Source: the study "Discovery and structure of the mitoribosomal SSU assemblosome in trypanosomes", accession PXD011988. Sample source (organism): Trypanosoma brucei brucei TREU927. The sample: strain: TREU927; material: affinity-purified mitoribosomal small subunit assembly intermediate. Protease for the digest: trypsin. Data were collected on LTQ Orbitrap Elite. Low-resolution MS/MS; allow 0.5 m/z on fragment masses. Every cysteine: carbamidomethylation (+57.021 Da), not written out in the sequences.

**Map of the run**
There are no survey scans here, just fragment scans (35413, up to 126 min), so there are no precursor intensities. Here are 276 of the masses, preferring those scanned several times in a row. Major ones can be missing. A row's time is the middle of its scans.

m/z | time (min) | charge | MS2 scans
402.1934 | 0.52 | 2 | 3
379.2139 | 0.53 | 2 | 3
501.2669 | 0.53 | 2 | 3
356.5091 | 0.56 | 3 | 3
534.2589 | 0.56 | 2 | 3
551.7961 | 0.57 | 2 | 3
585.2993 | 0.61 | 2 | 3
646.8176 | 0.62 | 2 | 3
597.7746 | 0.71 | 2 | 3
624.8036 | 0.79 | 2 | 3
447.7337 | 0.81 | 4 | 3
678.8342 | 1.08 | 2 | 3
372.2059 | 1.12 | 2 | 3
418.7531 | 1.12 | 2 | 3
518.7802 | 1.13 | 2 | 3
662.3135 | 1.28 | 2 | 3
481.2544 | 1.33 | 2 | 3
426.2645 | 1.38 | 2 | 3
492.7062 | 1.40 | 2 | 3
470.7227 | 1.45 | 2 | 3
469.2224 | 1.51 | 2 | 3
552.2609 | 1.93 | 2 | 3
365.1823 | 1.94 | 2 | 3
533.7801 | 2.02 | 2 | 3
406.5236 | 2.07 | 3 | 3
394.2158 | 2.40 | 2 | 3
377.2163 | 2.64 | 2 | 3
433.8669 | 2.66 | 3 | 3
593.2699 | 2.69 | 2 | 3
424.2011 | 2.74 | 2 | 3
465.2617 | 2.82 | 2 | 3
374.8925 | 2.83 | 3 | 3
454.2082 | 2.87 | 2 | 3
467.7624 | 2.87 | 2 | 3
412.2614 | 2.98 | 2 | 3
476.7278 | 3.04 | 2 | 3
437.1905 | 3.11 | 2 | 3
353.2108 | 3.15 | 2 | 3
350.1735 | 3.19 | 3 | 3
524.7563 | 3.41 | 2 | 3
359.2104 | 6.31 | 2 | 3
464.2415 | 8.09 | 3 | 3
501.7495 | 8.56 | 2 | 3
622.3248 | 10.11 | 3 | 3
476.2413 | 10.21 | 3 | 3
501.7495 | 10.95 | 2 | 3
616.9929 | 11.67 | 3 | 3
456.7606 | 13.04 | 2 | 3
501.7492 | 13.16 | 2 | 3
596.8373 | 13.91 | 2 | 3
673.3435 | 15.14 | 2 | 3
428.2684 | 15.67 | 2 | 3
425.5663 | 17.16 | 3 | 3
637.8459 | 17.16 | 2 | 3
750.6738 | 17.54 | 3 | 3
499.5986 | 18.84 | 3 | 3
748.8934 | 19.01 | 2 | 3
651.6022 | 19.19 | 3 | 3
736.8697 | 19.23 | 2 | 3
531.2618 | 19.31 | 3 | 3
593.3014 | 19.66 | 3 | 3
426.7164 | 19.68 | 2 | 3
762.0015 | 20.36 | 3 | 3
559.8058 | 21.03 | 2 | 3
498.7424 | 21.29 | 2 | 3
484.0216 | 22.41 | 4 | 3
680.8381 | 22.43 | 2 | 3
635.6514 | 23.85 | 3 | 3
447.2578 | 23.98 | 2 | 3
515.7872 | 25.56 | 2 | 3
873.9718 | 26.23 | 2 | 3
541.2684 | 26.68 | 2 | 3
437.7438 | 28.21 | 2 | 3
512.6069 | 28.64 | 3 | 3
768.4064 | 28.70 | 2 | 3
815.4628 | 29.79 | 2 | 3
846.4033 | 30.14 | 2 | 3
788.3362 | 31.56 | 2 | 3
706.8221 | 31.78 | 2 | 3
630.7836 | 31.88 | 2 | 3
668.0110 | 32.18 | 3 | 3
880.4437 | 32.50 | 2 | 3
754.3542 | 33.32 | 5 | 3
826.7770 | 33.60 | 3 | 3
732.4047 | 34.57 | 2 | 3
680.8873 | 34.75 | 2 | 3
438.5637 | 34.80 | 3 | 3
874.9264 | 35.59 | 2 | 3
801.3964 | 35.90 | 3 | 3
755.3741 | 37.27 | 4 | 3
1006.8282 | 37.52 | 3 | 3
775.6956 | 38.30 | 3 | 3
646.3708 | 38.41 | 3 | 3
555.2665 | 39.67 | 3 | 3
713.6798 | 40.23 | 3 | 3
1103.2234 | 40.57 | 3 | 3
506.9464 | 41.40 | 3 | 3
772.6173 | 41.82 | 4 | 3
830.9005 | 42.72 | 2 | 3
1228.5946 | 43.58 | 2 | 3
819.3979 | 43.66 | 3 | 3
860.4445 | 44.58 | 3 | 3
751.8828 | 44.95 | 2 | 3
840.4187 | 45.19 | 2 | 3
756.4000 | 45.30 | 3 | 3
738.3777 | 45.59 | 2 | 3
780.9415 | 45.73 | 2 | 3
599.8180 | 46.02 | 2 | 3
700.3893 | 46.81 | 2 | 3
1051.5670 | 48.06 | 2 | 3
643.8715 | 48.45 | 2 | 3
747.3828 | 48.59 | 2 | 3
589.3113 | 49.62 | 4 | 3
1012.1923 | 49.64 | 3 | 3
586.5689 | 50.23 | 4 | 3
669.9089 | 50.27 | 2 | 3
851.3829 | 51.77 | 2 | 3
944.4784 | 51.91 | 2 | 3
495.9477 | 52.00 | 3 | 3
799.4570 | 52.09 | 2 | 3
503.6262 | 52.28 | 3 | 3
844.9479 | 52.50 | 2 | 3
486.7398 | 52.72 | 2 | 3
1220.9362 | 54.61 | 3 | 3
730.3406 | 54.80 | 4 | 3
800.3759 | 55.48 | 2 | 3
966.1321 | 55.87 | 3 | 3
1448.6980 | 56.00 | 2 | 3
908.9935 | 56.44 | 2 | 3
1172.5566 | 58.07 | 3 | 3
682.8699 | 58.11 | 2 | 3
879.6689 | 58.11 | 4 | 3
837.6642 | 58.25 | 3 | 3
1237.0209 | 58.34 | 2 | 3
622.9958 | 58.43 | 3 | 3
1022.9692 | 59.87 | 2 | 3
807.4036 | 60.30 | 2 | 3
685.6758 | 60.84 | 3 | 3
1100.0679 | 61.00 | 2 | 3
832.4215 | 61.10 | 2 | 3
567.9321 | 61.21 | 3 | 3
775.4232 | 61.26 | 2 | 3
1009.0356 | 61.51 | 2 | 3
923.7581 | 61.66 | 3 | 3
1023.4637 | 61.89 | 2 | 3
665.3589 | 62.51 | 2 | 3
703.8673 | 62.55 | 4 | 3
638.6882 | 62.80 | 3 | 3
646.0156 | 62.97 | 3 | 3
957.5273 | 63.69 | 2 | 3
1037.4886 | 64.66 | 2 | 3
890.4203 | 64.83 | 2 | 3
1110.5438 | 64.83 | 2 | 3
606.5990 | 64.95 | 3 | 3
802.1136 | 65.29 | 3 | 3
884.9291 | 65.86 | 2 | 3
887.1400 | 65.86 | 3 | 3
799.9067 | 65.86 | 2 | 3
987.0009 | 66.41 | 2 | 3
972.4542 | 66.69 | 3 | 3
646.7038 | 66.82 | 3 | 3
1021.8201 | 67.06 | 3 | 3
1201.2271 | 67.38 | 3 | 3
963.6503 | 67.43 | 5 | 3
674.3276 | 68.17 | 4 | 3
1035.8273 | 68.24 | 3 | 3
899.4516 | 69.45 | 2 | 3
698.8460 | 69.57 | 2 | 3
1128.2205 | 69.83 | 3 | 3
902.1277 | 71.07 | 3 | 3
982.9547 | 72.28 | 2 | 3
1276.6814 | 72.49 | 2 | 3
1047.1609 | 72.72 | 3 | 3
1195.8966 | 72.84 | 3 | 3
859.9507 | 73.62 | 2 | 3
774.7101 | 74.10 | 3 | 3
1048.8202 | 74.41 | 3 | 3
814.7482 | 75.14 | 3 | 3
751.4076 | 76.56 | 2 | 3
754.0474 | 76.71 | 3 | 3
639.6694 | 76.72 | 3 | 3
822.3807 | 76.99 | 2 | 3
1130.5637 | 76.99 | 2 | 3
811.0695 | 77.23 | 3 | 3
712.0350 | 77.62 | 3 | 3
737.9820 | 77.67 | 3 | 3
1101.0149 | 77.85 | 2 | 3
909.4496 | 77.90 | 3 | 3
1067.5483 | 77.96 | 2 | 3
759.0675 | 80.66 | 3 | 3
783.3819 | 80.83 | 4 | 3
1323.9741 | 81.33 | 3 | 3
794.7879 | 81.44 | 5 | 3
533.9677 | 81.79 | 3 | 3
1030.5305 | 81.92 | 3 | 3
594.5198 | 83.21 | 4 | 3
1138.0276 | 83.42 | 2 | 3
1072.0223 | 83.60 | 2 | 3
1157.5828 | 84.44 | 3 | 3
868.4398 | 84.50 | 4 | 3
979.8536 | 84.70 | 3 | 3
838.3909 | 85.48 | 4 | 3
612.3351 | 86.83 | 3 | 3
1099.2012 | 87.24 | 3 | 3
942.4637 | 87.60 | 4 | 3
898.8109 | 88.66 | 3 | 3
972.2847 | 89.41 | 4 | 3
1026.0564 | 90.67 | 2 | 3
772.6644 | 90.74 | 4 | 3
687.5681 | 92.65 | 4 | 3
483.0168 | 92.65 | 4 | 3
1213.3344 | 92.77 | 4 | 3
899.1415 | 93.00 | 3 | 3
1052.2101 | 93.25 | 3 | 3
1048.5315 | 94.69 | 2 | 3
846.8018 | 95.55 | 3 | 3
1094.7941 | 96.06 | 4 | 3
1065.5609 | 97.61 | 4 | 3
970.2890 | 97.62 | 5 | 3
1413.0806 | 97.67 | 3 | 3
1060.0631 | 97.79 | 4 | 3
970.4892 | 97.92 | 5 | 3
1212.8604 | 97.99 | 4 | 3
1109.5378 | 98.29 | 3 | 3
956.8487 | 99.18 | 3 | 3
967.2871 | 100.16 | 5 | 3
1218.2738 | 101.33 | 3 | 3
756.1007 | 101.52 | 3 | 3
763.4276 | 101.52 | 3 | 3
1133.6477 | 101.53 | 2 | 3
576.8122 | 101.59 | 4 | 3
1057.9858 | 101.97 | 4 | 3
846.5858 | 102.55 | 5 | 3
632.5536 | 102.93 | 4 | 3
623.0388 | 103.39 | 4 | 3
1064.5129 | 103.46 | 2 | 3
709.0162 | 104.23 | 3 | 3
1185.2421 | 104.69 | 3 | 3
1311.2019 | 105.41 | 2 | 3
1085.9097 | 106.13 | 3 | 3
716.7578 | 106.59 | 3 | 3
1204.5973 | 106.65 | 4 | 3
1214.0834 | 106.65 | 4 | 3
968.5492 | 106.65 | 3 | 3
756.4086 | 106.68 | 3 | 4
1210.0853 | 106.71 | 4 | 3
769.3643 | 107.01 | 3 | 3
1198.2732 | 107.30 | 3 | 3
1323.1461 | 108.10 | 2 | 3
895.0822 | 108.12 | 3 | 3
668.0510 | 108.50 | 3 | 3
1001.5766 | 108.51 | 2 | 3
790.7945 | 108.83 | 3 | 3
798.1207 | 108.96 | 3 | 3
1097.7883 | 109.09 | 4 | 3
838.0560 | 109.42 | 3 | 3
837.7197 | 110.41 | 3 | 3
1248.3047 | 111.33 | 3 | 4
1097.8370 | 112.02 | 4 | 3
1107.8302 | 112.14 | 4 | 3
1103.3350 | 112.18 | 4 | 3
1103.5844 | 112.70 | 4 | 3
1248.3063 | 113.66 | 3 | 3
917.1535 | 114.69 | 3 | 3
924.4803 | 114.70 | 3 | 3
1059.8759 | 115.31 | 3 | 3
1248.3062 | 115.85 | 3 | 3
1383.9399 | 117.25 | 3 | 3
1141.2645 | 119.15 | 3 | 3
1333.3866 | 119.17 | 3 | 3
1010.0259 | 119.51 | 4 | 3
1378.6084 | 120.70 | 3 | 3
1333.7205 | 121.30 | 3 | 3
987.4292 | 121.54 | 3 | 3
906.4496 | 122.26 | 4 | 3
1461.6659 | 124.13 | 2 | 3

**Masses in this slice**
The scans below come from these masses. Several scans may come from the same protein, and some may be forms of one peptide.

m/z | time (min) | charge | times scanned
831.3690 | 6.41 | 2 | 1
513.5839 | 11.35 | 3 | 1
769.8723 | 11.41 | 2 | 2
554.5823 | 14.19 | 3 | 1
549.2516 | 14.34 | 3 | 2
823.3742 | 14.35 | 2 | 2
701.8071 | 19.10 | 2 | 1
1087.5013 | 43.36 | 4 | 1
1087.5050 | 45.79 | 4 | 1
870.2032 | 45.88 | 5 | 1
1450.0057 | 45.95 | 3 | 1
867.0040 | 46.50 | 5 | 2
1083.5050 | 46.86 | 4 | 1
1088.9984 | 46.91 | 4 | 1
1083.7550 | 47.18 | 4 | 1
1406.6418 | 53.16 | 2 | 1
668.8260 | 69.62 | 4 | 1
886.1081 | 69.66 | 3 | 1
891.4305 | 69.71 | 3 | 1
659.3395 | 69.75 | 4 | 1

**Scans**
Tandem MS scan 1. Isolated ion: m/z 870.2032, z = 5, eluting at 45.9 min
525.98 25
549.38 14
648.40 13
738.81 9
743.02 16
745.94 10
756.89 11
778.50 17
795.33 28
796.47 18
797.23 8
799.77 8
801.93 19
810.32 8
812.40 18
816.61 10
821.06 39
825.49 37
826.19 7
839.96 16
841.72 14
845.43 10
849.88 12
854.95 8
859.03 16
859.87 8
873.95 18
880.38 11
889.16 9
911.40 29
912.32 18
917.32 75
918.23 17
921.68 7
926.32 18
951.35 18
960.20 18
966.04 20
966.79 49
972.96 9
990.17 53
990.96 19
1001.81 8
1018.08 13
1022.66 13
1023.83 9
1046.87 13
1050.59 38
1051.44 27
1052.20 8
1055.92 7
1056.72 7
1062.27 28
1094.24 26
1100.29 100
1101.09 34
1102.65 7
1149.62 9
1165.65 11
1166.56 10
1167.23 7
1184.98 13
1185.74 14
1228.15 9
Interpretation: M[Oxidation]GTPTHTPNELANRHEGETLEANTMFATNDPSAFVSDTVK [favoured] or MGTPTHTPNELANRHEGETLEANTM[Oxidation]FATNDPSAFVSDTVK [outside chance]
Protein: Uncharacterized protein (Tb11.02.2250, Q385V2)
Ion assignments (best match): 525.98 is y10^2; 549.38 is y5; 648.40 is y6; 795.33 is y7; 796.47 is y7+i; 799.77 is y15^2; 917.32 is b25^3; 990.17 is y27^3 or b27^3; 1050.59 is y10; 1051.44 is y10+i; 1100.29 is b30^3; 1165.65 is y11

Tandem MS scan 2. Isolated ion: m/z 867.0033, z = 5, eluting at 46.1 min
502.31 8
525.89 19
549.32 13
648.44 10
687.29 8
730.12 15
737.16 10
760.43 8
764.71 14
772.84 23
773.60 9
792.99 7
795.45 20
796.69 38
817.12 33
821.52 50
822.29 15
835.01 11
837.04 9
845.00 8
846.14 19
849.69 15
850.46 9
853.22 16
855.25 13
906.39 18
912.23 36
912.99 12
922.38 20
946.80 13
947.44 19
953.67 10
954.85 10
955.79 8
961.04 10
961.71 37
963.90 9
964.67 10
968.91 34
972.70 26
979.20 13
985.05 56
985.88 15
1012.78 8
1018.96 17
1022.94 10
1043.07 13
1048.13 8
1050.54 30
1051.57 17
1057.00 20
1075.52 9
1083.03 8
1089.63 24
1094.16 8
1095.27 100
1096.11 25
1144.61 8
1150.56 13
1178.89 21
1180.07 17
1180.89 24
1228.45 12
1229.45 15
Interpretation: MGTPTHTPNELANRHEGETLEANTMFATNDPSAFVSDTVK [probable]
Protein: Uncharacterized protein (Tb11.02.2250, Q385V2)
Ion assignments: 549.32 is y5; 648.44 is y6; 795.45 is y7; 796.69 is b22^3; 912.23 is b25^3; 953.67 is y9; 1050.54 is y10; 1051.57 is y10+i; 1094.16 is b20^2

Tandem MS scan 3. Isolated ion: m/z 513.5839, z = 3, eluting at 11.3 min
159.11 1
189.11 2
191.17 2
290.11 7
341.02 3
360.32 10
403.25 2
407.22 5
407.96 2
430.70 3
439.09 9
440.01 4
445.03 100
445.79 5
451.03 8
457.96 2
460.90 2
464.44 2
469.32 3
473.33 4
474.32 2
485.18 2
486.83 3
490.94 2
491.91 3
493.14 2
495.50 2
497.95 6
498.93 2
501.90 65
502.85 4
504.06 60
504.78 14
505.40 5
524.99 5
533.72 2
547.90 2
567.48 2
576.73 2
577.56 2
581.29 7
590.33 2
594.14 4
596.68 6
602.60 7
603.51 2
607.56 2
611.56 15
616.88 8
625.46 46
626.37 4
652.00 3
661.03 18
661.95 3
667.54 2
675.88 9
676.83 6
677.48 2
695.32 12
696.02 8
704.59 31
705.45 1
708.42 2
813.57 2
Interpretation: MGTPTHTPNELANR [secure]
Protein: Uncharacterized protein (Tb11.02.2250, Q385V2)
Ion assignments: 290.11 is b3; 360.32 is y3; 469.32 is b9^2; 473.33 is y4; 602.60 is y5; 603.51 is y5+i; 625.46 is b6 or y11^2; 675.88 is y12^2; 695.32 is y13-18^2; 704.59 is y13^2; 813.57 is y7

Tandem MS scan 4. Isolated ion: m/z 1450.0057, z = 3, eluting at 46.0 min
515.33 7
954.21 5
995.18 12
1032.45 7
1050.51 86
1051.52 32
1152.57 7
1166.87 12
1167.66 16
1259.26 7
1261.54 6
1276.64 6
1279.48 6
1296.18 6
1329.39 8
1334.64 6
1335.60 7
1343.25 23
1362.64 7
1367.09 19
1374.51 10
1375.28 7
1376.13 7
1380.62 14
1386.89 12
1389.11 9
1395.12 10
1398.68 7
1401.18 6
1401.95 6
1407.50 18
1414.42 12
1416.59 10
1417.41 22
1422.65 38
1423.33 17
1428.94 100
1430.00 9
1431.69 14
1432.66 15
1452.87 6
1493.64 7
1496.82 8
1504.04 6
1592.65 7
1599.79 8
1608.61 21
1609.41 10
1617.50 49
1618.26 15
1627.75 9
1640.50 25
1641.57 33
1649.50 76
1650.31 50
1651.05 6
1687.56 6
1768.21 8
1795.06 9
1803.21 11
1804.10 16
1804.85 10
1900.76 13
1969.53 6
Interpretation: M[Oxidation]GTPTHTPNELANRHEGETLEANTMFATNDPSAFVSDTVK at M+1 [outside chance] or M[Oxidation]GTPTHTPNELANRHEGETLEAN[Deamidated]TMFATNDPSAFVSDTVK [outside chance]
Protein: Uncharacterized protein (Tb11.02.2250, Q385V2), if the peptide is right
Ion assignments (best match): 995.18 is b18^2; 1032.45 is y10-18; 1050.51 is y10; 1051.52 is y10+i; 1166.87 is b21^2; 1259.26 is b23^2; 1261.54 is y12-18; 1279.48 is y12; 1296.18 is b36^3; 1380.62 is y13 or b13; 1649.50 is b30^2; 1803.21 is y33^2

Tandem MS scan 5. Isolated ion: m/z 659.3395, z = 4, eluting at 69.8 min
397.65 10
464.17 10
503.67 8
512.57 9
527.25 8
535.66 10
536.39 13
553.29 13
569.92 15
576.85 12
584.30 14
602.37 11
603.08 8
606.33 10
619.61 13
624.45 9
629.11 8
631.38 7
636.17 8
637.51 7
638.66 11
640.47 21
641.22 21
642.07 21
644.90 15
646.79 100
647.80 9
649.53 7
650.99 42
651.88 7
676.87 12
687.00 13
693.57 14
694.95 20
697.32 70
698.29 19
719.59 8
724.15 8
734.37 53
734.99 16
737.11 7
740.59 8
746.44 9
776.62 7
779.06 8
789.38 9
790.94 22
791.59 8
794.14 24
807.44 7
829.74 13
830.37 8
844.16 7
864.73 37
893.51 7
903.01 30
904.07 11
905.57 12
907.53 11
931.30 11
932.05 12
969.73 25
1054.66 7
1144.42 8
Interpretation: NWDPAIPLFLDDVDEQGRPAPLR [secure]
Protein: Uncharacterized protein (Tb11.02.2250, Q385V2)
Ion assignments: 553.29 is y5; 569.92 is y10^2; 576.85 is y15^3; 584.30 is b5; 619.61 is y11^2; 646.79 is y17^3; 676.87 is y12^2; 697.32 is b6; 698.29 is b6+i; 734.37 is y13^2; 779.06 is y21^3; 790.94 is y14^2; 864.73 is y15^2; 907.53 is b8; 969.73 is y17^2; 1054.66 is b9

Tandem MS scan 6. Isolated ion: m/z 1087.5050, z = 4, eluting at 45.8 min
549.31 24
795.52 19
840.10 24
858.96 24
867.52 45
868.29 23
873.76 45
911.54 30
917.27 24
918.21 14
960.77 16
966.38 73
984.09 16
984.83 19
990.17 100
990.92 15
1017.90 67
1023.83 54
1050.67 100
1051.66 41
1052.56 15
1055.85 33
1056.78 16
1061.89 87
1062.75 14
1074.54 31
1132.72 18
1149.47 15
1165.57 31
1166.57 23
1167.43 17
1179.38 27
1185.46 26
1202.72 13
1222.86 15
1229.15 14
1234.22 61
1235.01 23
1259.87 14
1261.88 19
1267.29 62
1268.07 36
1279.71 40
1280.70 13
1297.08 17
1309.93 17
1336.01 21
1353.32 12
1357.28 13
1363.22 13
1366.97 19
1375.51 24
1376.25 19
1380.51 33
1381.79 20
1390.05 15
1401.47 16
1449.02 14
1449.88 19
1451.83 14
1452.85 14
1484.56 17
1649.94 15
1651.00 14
Interpretation: M[Oxidation]GTPTHTPNELANRHEGETLEANTMFATNDPSAFVSDTVK [uncertain] or MGTPTHTPNELANRHEGETLEANTM[Oxidation]FATNDPSAFVSDTVK [uncertain]
Protein: Uncharacterized protein (Tb11.02.2250, Q385V2)
Ion assignments (best match): 549.31 is y5; 795.52 is y7; 873.76 is b24^3; 917.27 is b25^3; 966.38 is b26^3; 990.17 is y27^3 or b27^3; 1023.83 is b28^3; 1050.67 is y10; 1051.66 is y10+i; 1061.89 is b29^3; 1165.57 is y11; 1234.22 is b34^3; 1267.29 is b35^3; 1279.71 is y12; 1280.70 is y12+i; 1309.93 is b24^2 or y36-18^3; 1375.51 is b25^2; 1380.51 is y13 or b13; 1381.79 is y38^3; 1449.02 is b26^2; 1451.83 is y14; 1452.85 is y14+i; 1484.56 is y27^2 or b27^2

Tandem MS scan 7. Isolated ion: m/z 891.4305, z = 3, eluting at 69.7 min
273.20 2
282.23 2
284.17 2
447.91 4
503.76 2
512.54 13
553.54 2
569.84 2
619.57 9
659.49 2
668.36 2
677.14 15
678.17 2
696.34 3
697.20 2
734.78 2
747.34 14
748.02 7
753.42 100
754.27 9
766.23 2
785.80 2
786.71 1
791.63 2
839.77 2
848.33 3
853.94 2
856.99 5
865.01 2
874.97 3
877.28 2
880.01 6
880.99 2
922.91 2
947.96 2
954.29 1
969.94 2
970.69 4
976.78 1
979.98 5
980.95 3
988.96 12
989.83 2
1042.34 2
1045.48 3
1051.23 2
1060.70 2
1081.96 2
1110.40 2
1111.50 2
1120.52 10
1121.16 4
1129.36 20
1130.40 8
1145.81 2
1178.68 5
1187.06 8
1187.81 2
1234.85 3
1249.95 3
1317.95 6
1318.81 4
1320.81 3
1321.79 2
Compared with scan 5, this peptide measures about 37.94 Da heavier. Shared peaks include that scan's y11^2 and y12^2. Moved by the same mass, divided by the ion's charge: scan 5's y13^2 to 753.42, y17^2 to 988.96, y21^3 to 791.63.
Interpretation: NWDPAIPLFLDDVDEQGRPAPLR with a calcium ion in place of two protons (+37.947 Da) (unlocalised) [probable]
Protein: Uncharacterized protein (Tb11.02.2250, Q385V2)
Ion assignments: 447.91 is y8^2; 512.54 is y9^2; 619.57 is y11^2; 677.14 is y12^2; 753.42 is y13^2; 791.63 is y21^3; 988.96 is y17^2; 1129.36 is y20^2; 1187.06 is y21^2

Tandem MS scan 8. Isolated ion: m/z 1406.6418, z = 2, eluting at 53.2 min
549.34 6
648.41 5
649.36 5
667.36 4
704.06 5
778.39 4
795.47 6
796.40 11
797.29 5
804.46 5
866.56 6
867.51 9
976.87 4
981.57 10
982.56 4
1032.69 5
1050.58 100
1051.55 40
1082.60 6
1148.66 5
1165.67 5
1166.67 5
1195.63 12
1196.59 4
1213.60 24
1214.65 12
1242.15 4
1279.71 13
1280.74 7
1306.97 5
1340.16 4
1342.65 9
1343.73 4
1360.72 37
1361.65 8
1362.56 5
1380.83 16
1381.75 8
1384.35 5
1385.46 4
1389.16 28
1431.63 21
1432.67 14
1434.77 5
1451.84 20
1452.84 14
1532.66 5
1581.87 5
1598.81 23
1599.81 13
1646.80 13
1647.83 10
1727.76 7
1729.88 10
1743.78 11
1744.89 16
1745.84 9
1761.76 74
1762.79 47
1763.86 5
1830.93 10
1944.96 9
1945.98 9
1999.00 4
Interpretation: HEGETLEANTMFATNDPSAFVSDTVK at M+1 [secure]
Protein: Uncharacterized protein (Tb11.02.2250, Q385V2)
Ion assignments: 549.34 is y5; 648.41 is y6; 667.36 is b6; 778.39 is b7-18; 795.47 is y7; 796.40 is b7; 797.29 is b7+i; 866.56 is y8; 867.51 is b8; 981.57 is b9; 982.56 is b9+i; 1032.69 is y10-18; 1050.58 is y10; 1051.55 is y10+i; 1082.60 is b10; 1148.66 is y11-17; 1165.67 is y11; 1166.67 is y11+i; 1195.63 is b11-18; 1213.60 is b11; 1214.65 is b11+i; 1279.71 is y12; 1280.74 is y12+i; 1342.65 is b12-18; 1360.72 is b12; 1361.65 is b12+i; 1380.83 is y13; 1381.75 is y13+i; 1431.63 is b13; 1432.67 is b13+i; 1434.77 is y14-17; 1451.84 is y14; 1452.84 is y14+i; 1532.66 is b14; 1581.87 is y15-17; 1598.81 is y15; 1599.81 is y15+i; 1646.80 is b15; 1647.83 is b15+i; 1729.88 is y16; 1743.78 is b16-18; 1761.76 is b16; 1762.79 is b16+i; 1830.93 is y17; 1944.96 is y18

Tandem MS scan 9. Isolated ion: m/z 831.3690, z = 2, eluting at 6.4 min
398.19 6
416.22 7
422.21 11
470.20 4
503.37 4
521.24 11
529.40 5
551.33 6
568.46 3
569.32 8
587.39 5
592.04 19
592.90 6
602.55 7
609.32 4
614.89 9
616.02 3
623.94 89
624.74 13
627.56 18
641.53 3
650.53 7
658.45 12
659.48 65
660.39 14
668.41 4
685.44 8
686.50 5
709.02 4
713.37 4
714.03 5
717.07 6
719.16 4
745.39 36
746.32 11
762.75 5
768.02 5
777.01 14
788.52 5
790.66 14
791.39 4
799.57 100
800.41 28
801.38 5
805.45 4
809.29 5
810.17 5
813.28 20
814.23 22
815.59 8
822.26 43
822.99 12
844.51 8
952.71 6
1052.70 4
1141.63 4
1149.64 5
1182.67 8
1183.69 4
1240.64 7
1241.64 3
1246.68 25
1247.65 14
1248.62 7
Interpretation: TAGDAPGTM[Oxidation]VSHVCSR [secure]
Protein: Uncharacterized protein (Tb11.02.2250, Q385V2)
Ion assignments: 398.19 is b5-18; 416.22 is b5; 422.21 is y3; 503.37 is y4-18; 521.24 is y4; 614.89 is y11-18^2; 623.94 is y11^2; 658.45 is y5; 659.48 is y12^2; 745.39 is y6; 746.32 is y6+i; 822.26 is precursor-18^2; 844.51 is y7; 1141.63 is b12; 1149.64 is y10; 1240.64 is b13; 1241.64 is b13+i; 1246.68 is y11; 1247.65 is y11+i

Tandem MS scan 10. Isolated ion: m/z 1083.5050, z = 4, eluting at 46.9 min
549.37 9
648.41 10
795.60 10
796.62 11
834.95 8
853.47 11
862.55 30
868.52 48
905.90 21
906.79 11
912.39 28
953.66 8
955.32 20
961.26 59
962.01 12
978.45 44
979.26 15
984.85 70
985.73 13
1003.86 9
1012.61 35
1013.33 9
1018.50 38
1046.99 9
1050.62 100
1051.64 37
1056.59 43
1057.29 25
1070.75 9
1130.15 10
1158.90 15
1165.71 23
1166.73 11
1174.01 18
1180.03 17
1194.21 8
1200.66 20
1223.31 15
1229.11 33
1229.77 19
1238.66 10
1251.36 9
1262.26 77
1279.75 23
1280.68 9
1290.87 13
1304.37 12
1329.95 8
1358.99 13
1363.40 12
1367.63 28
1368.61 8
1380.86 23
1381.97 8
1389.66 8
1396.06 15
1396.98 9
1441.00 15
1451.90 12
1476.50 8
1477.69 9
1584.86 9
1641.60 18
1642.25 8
The same neutral mass as scan 2, in a different charge state. Recurring here: that scan's y5, y6, y7, y9 and y10.
Interpretation: MGTPTHTPNELANRHEGETLEANTMFATNDPSAFVSDTVK [probable]
Protein: Uncharacterized protein (Tb11.02.2250, Q385V2)
Ion assignments: 549.37 is y5; 648.41 is y6; 795.60 is y7; 868.52 is b24^3; 953.66 is y9; 961.26 is b26^3; 984.85 is b27^3; 1018.50 is b28^3; 1050.62 is y10; 1051.64 is y10+i; 1056.59 is b29^3; 1158.90 is b21^2; 1165.71 is y11; 1166.73 is y11+i; 1180.03 is y22^2 or b33^3; 1194.21 is b22^2; 1251.36 is b23^2; 1279.75 is y12; 1280.68 is y12+i; 1380.86 is y13; 1381.97 is y13+i; 1396.06 is b39^3; 1441.00 is b26^2; 1451.90 is y14; 1476.50 is b27^2; 1641.60 is b30^2

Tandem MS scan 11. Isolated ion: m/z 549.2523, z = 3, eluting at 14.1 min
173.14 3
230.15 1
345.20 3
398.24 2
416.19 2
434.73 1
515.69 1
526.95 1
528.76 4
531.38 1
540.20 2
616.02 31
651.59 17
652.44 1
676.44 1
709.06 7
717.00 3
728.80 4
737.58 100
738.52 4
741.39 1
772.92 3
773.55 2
Interpretation: TAGDAPGTMVSHVCSR [probable]
Protein: Uncharacterized protein (Tb11.02.2250, Q385V2)
Ion assignments: 173.14 is b2; 345.20 is b4; 398.24 is b5-18; 616.02 is y11^2; 651.59 is y12^2; 709.06 is y13^2; 737.58 is y14^2; 772.92 is y15^2

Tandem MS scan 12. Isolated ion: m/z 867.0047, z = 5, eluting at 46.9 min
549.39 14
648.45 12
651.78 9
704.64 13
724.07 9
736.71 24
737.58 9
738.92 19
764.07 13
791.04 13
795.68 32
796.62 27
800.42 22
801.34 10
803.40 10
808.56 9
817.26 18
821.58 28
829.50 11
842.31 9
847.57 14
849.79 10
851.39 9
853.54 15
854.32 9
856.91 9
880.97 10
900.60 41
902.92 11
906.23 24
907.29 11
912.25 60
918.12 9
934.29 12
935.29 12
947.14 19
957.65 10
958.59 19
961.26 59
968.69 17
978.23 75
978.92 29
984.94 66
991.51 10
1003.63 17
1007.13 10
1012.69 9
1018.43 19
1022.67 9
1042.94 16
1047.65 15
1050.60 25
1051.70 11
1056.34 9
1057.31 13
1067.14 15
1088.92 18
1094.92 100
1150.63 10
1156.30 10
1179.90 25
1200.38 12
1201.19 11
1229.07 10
Same neutral mass as scan 10, in a different charge state and at about the same time. Shared peaks include that scan's b26^3, b27^3, y5, y6, y7 and y10.
Interpretation: MGTPTHTPNELANRHEGETLEANTMFATNDPSAFVSDTVK [probable]
Protein: Uncharacterized protein (Tb11.02.2250, Q385V2)
Ion assignments: 549.39 is y5; 648.45 is y6; 795.68 is y7; 912.25 is b25^3; 961.26 is b26^3; 984.94 is b27^3; 1050.60 is y10; 1051.70 is y10+i

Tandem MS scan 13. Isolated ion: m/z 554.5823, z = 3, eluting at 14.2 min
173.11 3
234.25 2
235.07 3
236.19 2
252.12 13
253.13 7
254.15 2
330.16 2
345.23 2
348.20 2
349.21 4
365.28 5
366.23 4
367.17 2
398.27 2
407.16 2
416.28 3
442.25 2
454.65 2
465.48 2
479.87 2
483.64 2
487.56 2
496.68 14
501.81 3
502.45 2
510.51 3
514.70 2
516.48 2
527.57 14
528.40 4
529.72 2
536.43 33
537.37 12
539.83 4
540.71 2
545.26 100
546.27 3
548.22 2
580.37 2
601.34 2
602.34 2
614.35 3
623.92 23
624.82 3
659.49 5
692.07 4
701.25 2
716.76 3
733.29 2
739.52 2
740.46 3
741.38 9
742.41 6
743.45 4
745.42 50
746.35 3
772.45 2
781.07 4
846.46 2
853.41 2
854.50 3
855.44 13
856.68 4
Relative to scan 11, this peptide measures about 15.99 Da heavier. Shared peaks include that scan's b2. Moved by the same mass, divided by the ion's charge: scan 11's y11^2 to 623.92, y12^2 to 659.49, y15^2 to 781.07.
Interpretation: TAGDAPGTM[Oxidation]VSHVCSR [probable]
Protein: Uncharacterized protein (Tb11.02.2250, Q385V2)
Ion assignments: 173.11 is b2; 398.27 is b5-18; 496.68 is y8^2; 623.92 is y11^2; 659.49 is y12^2; 745.42 is y6 or y14^2; 781.07 is y15^2

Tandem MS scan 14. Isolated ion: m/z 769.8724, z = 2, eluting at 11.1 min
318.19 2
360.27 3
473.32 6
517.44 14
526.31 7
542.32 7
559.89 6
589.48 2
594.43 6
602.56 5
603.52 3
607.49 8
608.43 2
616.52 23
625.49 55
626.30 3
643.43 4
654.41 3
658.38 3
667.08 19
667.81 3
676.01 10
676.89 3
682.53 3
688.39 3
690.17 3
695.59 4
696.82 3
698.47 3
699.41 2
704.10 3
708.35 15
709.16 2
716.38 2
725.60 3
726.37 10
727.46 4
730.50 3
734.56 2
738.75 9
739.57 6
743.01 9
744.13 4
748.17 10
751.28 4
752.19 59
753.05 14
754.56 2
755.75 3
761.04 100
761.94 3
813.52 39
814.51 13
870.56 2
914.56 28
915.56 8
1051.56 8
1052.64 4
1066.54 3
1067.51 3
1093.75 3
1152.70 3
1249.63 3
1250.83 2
Same neutral mass as scan 3, in a different charge state and at about the same time. The peaks in common include scan 3's y3, y4, y7 and y12^2.
Interpretation: MGTPTHTPNELANR [secure]
Protein: Uncharacterized protein (Tb11.02.2250, Q385V2)
Ion assignments: 360.27 is y3; 473.32 is y4; 517.44 is y9-18^2; 526.31 is y9^2; 616.52 is y11-18^2; 625.49 is y11^2; 667.08 is y12-18^2; 676.01 is y12^2; 708.35 is b7-18; 709.16 is b7-18+i; 716.38 is y6; 726.37 is b7; 727.46 is b7+i; 761.04 is precursor-18^2; 813.52 is y7; 814.51 is y7+i; 914.56 is y8; 915.56 is y8+i; 1051.56 is y9; 1052.64 is y9+i; 1066.54 is b10; 1152.70 is y10; 1249.63 is y11

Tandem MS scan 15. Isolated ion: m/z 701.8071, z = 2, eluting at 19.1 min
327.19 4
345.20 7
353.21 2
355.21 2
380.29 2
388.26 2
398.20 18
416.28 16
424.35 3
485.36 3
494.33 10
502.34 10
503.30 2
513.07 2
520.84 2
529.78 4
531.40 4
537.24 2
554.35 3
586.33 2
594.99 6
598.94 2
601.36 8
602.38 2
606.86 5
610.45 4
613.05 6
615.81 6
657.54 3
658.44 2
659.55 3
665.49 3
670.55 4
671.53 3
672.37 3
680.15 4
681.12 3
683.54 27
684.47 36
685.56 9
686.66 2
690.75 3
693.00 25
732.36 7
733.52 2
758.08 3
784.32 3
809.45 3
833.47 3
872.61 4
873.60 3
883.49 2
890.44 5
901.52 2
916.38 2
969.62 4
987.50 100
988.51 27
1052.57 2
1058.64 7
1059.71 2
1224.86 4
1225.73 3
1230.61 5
Against scan 11, the neutral mass is about 243.14 Da lighter. The peaks in common include that scan's b4. Shifted by that mass, divided by the ion's charge: that scan's y11^2 to 494.33 (y9^2 here), y12^2 to 529.78 (y10^2 here), y14^2 to 615.81 (y12^2 here).
Interpretation: TAGDAPGTMVSHVC [secure]
Protein: Uncharacterized protein (Tb11.02.2250, Q385V2)
Ion assignments: 327.19 is b4-18; 345.20 is b4; 388.26 is a5; 398.20 is b5-18; 416.28 is b5; 494.33 is y9^2; 502.34 is y4; 503.30 is y4+i; 529.78 is y10^2; 601.36 is y5; 602.38 is y5+i; 615.81 is y12^2; 693.00 is precursor-18^2; 732.36 is y6; 733.52 is y6+i; 784.32 is b9-18; 833.47 is y7; 883.49 is b10-18; 890.44 is y8; 901.52 is b10; 987.50 is y9; 1058.64 is y10; 1059.71 is y10+i; 1230.61 is y12

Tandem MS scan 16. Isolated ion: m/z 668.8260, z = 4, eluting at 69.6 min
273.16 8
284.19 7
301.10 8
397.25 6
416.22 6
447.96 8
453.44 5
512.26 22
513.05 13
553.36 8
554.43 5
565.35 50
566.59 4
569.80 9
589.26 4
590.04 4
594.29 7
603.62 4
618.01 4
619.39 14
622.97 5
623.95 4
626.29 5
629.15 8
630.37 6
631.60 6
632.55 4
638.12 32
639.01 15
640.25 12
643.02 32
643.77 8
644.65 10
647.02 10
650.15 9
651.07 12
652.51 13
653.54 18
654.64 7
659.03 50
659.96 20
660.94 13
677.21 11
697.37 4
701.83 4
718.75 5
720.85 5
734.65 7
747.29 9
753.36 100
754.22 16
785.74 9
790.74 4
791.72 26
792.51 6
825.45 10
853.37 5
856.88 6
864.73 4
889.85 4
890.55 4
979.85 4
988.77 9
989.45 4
Interpretation: no reliable match

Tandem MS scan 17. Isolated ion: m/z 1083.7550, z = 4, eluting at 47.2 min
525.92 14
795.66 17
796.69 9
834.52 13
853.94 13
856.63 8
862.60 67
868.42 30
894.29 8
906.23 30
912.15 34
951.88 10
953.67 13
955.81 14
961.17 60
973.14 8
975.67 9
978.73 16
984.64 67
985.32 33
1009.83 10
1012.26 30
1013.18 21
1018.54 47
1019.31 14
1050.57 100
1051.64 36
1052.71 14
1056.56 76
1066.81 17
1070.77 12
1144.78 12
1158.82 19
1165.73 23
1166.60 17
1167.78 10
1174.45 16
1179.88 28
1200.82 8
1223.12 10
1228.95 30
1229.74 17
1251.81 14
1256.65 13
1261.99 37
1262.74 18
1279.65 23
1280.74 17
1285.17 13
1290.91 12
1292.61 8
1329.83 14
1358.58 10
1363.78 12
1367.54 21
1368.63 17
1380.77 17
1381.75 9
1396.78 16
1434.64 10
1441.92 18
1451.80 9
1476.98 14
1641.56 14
Interpretation: MGTPTHTPNELANRHEGETLEANTMFATNDPSAFVSDTVK at M+1 [outside chance] or MGTPTHTPNELAN[Deamidated]RHEGETLEANTMFATNDPSAFVSDTVK [outside chance] or MGTPTHTPNELANRHEGETLEAN[Deamidated]TMFATNDPSAFVSDTVK [outside chance] or MGTPTHTPN[Deamidated]ELANRHEGETLEANTMFATNDPSAFVSDTVK [outside chance]
Protein: Uncharacterized protein (Tb11.02.2250, Q385V2)
Ion assignments (best match): 525.92 is y10^2; 795.66 is y7; 796.69 is y7+i; 868.42 is b24^3; 894.29 is b16^2; 912.15 is b25^3; 953.67 is y9; 961.17 is b26^3; 973.14 is y18^2; 984.64 is b27^3; 1018.54 is b28^3; 1050.57 is y10; 1051.64 is y10+i; 1056.56 is b29^3; 1158.82 is b21^2; 1165.73 is y11; 1166.60 is y11+i; 1228.95 is b34^3; 1261.99 is b35^3; 1279.65 is y12; 1280.74 is y12+i; 1290.91 is b36^3; 1363.78 is y13-17; 1367.54 is b25^2; 1380.77 is y13; 1381.75 is y13+i; 1451.80 is y14; 1641.56 is b30^2

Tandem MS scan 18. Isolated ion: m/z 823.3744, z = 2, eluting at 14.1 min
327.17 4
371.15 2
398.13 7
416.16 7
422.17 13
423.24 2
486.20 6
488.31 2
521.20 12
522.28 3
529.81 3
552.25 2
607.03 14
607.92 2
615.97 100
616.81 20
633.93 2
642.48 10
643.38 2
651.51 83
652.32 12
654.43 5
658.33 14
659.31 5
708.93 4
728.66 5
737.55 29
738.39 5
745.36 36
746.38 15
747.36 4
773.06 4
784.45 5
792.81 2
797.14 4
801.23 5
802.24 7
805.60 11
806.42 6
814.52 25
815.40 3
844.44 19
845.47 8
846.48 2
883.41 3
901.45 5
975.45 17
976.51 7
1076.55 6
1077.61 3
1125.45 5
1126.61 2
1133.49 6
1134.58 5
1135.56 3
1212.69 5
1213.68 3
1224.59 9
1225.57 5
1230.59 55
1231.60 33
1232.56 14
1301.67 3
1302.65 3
The same neutral mass as scan 11, in a different charge state and at about the same time. Recurring here: that scan's y11^2, y12^2, y13^2 and y14^2.
Interpretation: TAGDAPGTMVSHVCSR [secure]
Protein: Uncharacterized protein (Tb11.02.2250, Q385V2)
Ion assignments: 327.17 is b4-18; 398.13 is b5-18; 416.16 is b5; 422.17 is y3; 423.24 is y3+i; 488.31 is y8^2; 521.20 is y4; 522.28 is y4+i; 552.25 is b7-18; 607.03 is y11-18^2; 615.97 is y11^2; 642.48 is y12-18^2; 651.51 is y12^2; 658.33 is y5; 659.31 is y5+i; 708.93 is y13^2; 737.55 is y14^2; 745.36 is y6; 746.38 is y6+i; 784.45 is b9-18; 802.24 is b9; 814.52 is precursor-18^2; 844.44 is y7; 845.47 is y7+i; 883.41 is b10-18; 901.45 is b10; 975.45 is y8; 976.51 is y8+i; 1076.55 is y9; 1077.61 is y9+i; 1125.45 is b12; 1126.61 is b12+i; 1133.49 is y10; 1134.58 is y10+i; 1224.59 is b13; 1225.57 is b13+i; 1230.59 is y11; 1231.60 is y11+i; 1301.67 is y12; 1302.65 is y12+i

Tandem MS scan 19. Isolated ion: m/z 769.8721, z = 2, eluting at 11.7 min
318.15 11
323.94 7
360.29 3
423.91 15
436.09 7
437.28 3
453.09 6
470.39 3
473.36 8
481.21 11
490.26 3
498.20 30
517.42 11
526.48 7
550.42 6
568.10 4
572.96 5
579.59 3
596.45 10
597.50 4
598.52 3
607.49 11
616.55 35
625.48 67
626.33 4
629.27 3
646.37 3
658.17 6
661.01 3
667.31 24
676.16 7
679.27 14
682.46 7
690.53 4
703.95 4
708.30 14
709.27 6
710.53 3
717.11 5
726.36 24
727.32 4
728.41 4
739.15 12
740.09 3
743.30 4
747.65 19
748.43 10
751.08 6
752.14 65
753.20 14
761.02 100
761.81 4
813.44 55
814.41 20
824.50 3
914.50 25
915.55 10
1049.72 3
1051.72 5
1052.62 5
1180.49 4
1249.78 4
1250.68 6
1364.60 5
The same neutral mass as scan 3, at another charge and at about the same time. The peaks in common include that scan's y3, y4 and y7.
Interpretation: MGTPTHTPNELANR [secure]
Protein: Uncharacterized protein (Tb11.02.2250, Q385V2)
Ion assignments: 360.29 is y3; 473.36 is y4; 517.42 is y9-18^2; 526.48 is y9^2; 616.55 is y11-18^2; 625.48 is y11^2 or b6; 708.30 is b7-18; 709.27 is b7-18+i; 726.36 is b7; 727.32 is b7+i; 761.02 is precursor-18^2; 813.44 is y7; 814.41 is y7+i; 914.50 is y8; 915.55 is y8+i; 1249.78 is y11; 1250.68 is b12; 1364.60 is b13

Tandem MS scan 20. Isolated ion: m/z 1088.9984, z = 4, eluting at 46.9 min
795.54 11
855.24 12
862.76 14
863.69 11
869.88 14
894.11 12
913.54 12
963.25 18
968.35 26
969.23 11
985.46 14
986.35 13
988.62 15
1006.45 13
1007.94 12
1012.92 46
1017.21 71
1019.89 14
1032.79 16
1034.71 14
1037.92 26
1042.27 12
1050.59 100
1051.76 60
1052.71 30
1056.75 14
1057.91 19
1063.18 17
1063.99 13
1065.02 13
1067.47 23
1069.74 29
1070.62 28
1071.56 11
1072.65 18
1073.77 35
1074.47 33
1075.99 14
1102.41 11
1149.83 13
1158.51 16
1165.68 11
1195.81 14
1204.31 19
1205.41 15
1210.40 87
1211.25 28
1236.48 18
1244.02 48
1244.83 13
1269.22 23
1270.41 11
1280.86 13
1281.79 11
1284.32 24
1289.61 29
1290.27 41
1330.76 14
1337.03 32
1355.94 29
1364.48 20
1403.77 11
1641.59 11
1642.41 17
Interpretation: not identified

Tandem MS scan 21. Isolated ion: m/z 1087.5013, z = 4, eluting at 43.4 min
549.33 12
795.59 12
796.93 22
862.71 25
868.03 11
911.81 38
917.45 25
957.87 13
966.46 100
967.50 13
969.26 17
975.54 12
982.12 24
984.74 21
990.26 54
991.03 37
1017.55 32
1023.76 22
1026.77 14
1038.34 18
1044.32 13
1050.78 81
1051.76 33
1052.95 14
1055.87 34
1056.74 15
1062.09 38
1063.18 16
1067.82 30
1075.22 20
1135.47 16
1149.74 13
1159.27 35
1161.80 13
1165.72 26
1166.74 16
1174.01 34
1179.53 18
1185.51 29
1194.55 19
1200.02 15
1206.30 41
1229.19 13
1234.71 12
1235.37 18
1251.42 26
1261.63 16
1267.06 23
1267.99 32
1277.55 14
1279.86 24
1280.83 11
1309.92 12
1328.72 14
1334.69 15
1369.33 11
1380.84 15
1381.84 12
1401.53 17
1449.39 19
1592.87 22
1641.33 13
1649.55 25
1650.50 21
Relative to scan 10, this peptide measures about 15.99 Da heavier. The peaks in common include scan 10's b22^2, b23^2, y5, y7, y10, y11, y12 and y13. Shifted by that mass, divided by the ion's charge: that scan's b26^3 to 966.46, b27^3 to 990.26, b28^3 to 1023.76, b30^2 to 1649.55.
Interpretation: MGTPTHTPNELANRHEGETLEANTM[Oxidation]FATNDPSAFVSDTVK [favoured] or M[Oxidation]GTPTHTPNELANRHEGETLEANTMFATNDPSAFVSDTVK [outside chance]
Protein: Uncharacterized protein (Tb11.02.2250, Q385V2)
Ion assignments (best match): 549.33 is y5; 795.59 is y7; 917.45 is b25^3; 966.46 is b26^3; 990.26 is b27^3; 1023.76 is b28^3; 1050.78 is y10; 1051.76 is y10+i; 1149.74 is b21-18^2; 1165.72 is y11; 1166.74 is y11+i; 1194.55 is b22^2; 1251.42 is b23^2; 1279.86 is y12; 1280.83 is y12+i; 1334.69 is b37^3; 1380.84 is y13; 1381.84 is y13+i; 1649.55 is b30^2

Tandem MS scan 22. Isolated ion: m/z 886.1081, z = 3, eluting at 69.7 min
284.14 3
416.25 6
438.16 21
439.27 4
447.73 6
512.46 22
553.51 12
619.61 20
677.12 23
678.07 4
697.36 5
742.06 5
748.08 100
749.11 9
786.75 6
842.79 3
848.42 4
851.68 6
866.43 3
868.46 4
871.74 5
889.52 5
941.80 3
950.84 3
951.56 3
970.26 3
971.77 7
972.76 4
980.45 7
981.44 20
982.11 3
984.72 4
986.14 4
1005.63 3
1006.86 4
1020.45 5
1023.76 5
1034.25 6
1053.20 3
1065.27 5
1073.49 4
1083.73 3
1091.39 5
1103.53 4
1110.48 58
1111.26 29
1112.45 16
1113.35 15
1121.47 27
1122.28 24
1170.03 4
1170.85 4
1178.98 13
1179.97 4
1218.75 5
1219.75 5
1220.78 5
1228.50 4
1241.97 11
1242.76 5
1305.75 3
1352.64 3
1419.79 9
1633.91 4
Interpretation: NWDPAIPLFLDDVDEQGRPAPLR + a sodium ion in place of a proton (+21.982 Da) (site open) [uncertain]
Protein: Uncharacterized protein (Tb11.02.2250, Q385V2), if the peptide is right
Ion assignments: 284.14 is b2-17; 416.25 is b3; 512.46 is y9^2; 553.51 is y5; 619.61 is y11^2; 677.12 is y12^2; 697.36 is b6; 748.08 is y20^3; 889.52 is b8-18; 1005.63 is y9-18; 1023.76 is y9; 1121.47 is y20^2; 1178.98 is y21^2; 1241.97 is b22^2; 1352.64 is y12; 1419.79 is b12; 1633.91 is b14

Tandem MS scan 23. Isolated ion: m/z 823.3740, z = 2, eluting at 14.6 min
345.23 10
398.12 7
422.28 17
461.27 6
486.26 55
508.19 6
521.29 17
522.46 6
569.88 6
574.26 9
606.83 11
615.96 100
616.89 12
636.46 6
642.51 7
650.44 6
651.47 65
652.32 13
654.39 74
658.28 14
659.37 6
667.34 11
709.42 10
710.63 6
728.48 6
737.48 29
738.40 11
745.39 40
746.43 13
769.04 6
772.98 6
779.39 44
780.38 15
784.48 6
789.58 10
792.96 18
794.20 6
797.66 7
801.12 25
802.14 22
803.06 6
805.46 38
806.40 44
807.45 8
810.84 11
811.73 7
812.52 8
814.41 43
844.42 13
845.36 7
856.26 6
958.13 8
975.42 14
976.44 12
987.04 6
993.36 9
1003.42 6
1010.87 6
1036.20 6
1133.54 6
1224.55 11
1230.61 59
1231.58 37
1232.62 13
Same precursor as scan 18. The peaks in common include scan 18's y6, y7, y8, y10, y11, y11^2, y12^2 and y14^2.
Interpretation: TAGDAPGTMVSHVCSR [secure]
Protein: Uncharacterized protein (Tb11.02.2250, Q385V2)
Ion assignments: 345.23 is b4; 398.12 is b5-18; 422.28 is y3; 521.29 is y4; 522.46 is y4+i; 606.83 is y11-18^2; 615.96 is y11^2; 651.47 is y12^2; 658.28 is y5; 659.37 is y5+i; 737.48 is y14^2; 745.39 is y6; 746.43 is y6+i; 772.98 is y15^2; 784.48 is b9-18; 814.41 is precursor-18^2; 844.42 is y7; 845.36 is y7+i; 975.42 is y8; 1133.54 is y10; 1224.55 is b13; 1230.61 is y11; 1231.58 is y11+i

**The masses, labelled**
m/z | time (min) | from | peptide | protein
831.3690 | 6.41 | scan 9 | TAGDAPGTM[Oxidation]VSHVCSR | Uncharacterized protein (Q385V2)
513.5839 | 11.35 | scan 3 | MGTPTHTPNELANR | Uncharacterized protein (Q385V2)
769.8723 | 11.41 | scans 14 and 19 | MGTPTHTPNELANR | Uncharacterized protein (Q385V2)
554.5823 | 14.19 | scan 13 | TAGDAPGTM[Oxidation]VSHVCSR | Uncharacterized protein (Q385V2)
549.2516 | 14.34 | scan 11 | TAGDAPGTMVSHVCSR | Uncharacterized protein (Q385V2)
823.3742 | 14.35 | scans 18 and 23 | TAGDAPGTMVSHVCSR | Uncharacterized protein (Q385V2)
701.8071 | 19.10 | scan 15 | TAGDAPGTMVSHVC | Uncharacterized protein (Q385V2)
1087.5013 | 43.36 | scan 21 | MGTPTHTPNELANRHEGETLEANTM[Oxidation]FATNDPSAFVSDTVK (site uncertain) | Uncharacterized protein (Q385V2)
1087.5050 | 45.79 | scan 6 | M[Oxidation]GTPTHTPNELANRHEGETLEANTMFATNDPSAFVSDTVK (site uncertain) | Uncharacterized protein (Q385V2)
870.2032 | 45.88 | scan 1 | M[Oxidation]GTPTHTPNELANRHEGETLEANTMFATNDPSAFVSDTVK (site uncertain) | Uncharacterized protein (Q385V2)
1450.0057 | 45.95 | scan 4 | M[Oxidation]GTPTHTPNELANRHEGETLEANTMFATNDPSAFVSDTVK at M+1 (only a guess) | Uncharacterized protein (Q385V2), if the peptide is right
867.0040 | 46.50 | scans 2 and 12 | MGTPTHTPNELANRHEGETLEANTMFATNDPSAFVSDTVK | Uncharacterized protein (Q385V2)
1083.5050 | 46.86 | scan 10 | MGTPTHTPNELANRHEGETLEANTMFATNDPSAFVSDTVK | Uncharacterized protein (Q385V2)
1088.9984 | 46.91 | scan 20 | unknown | -
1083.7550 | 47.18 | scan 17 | MGTPTHTPNELANRHEGETLEANTMFATNDPSAFVSDTVK at M+1 (uncertain) | Uncharacterized protein (Q385V2)
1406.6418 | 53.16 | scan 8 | HEGETLEANTMFATNDPSAFVSDTVK at M+1 | Uncharacterized protein (Q385V2)
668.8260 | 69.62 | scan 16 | unknown | -
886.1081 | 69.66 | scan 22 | NWDPAIPLFLDDVDEQGRPAPLR, carrying a sodium ion in place of a proton (+21.982 Da) at an undetermined site (only a guess) | Uncharacterized protein (Q385V2), if the peptide is right
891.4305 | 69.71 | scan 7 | NWDPAIPLFLDDVDEQGRPAPLR and a calcium ion in place of two protons (+37.947 Da), position not fixed by the fragments | Uncharacterized protein (Q385V2)
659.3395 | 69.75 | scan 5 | NWDPAIPLFLDDVDEQGRPAPLR | Uncharacterized protein (Q385V2)

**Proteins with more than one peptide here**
- Scans 1, 2, 3, 5, 6, 7, 8, 9, 10, 11, 12, 13, 14, 15, 17, 18, 19, 21 and 23: 6 peptides of Uncharacterized protein (Tb11.02.2250, Q385V2). These scans cover residues 1404-1442 and 1448-1487 of its 1522 residues. Scans 4 and 22 may belong here too.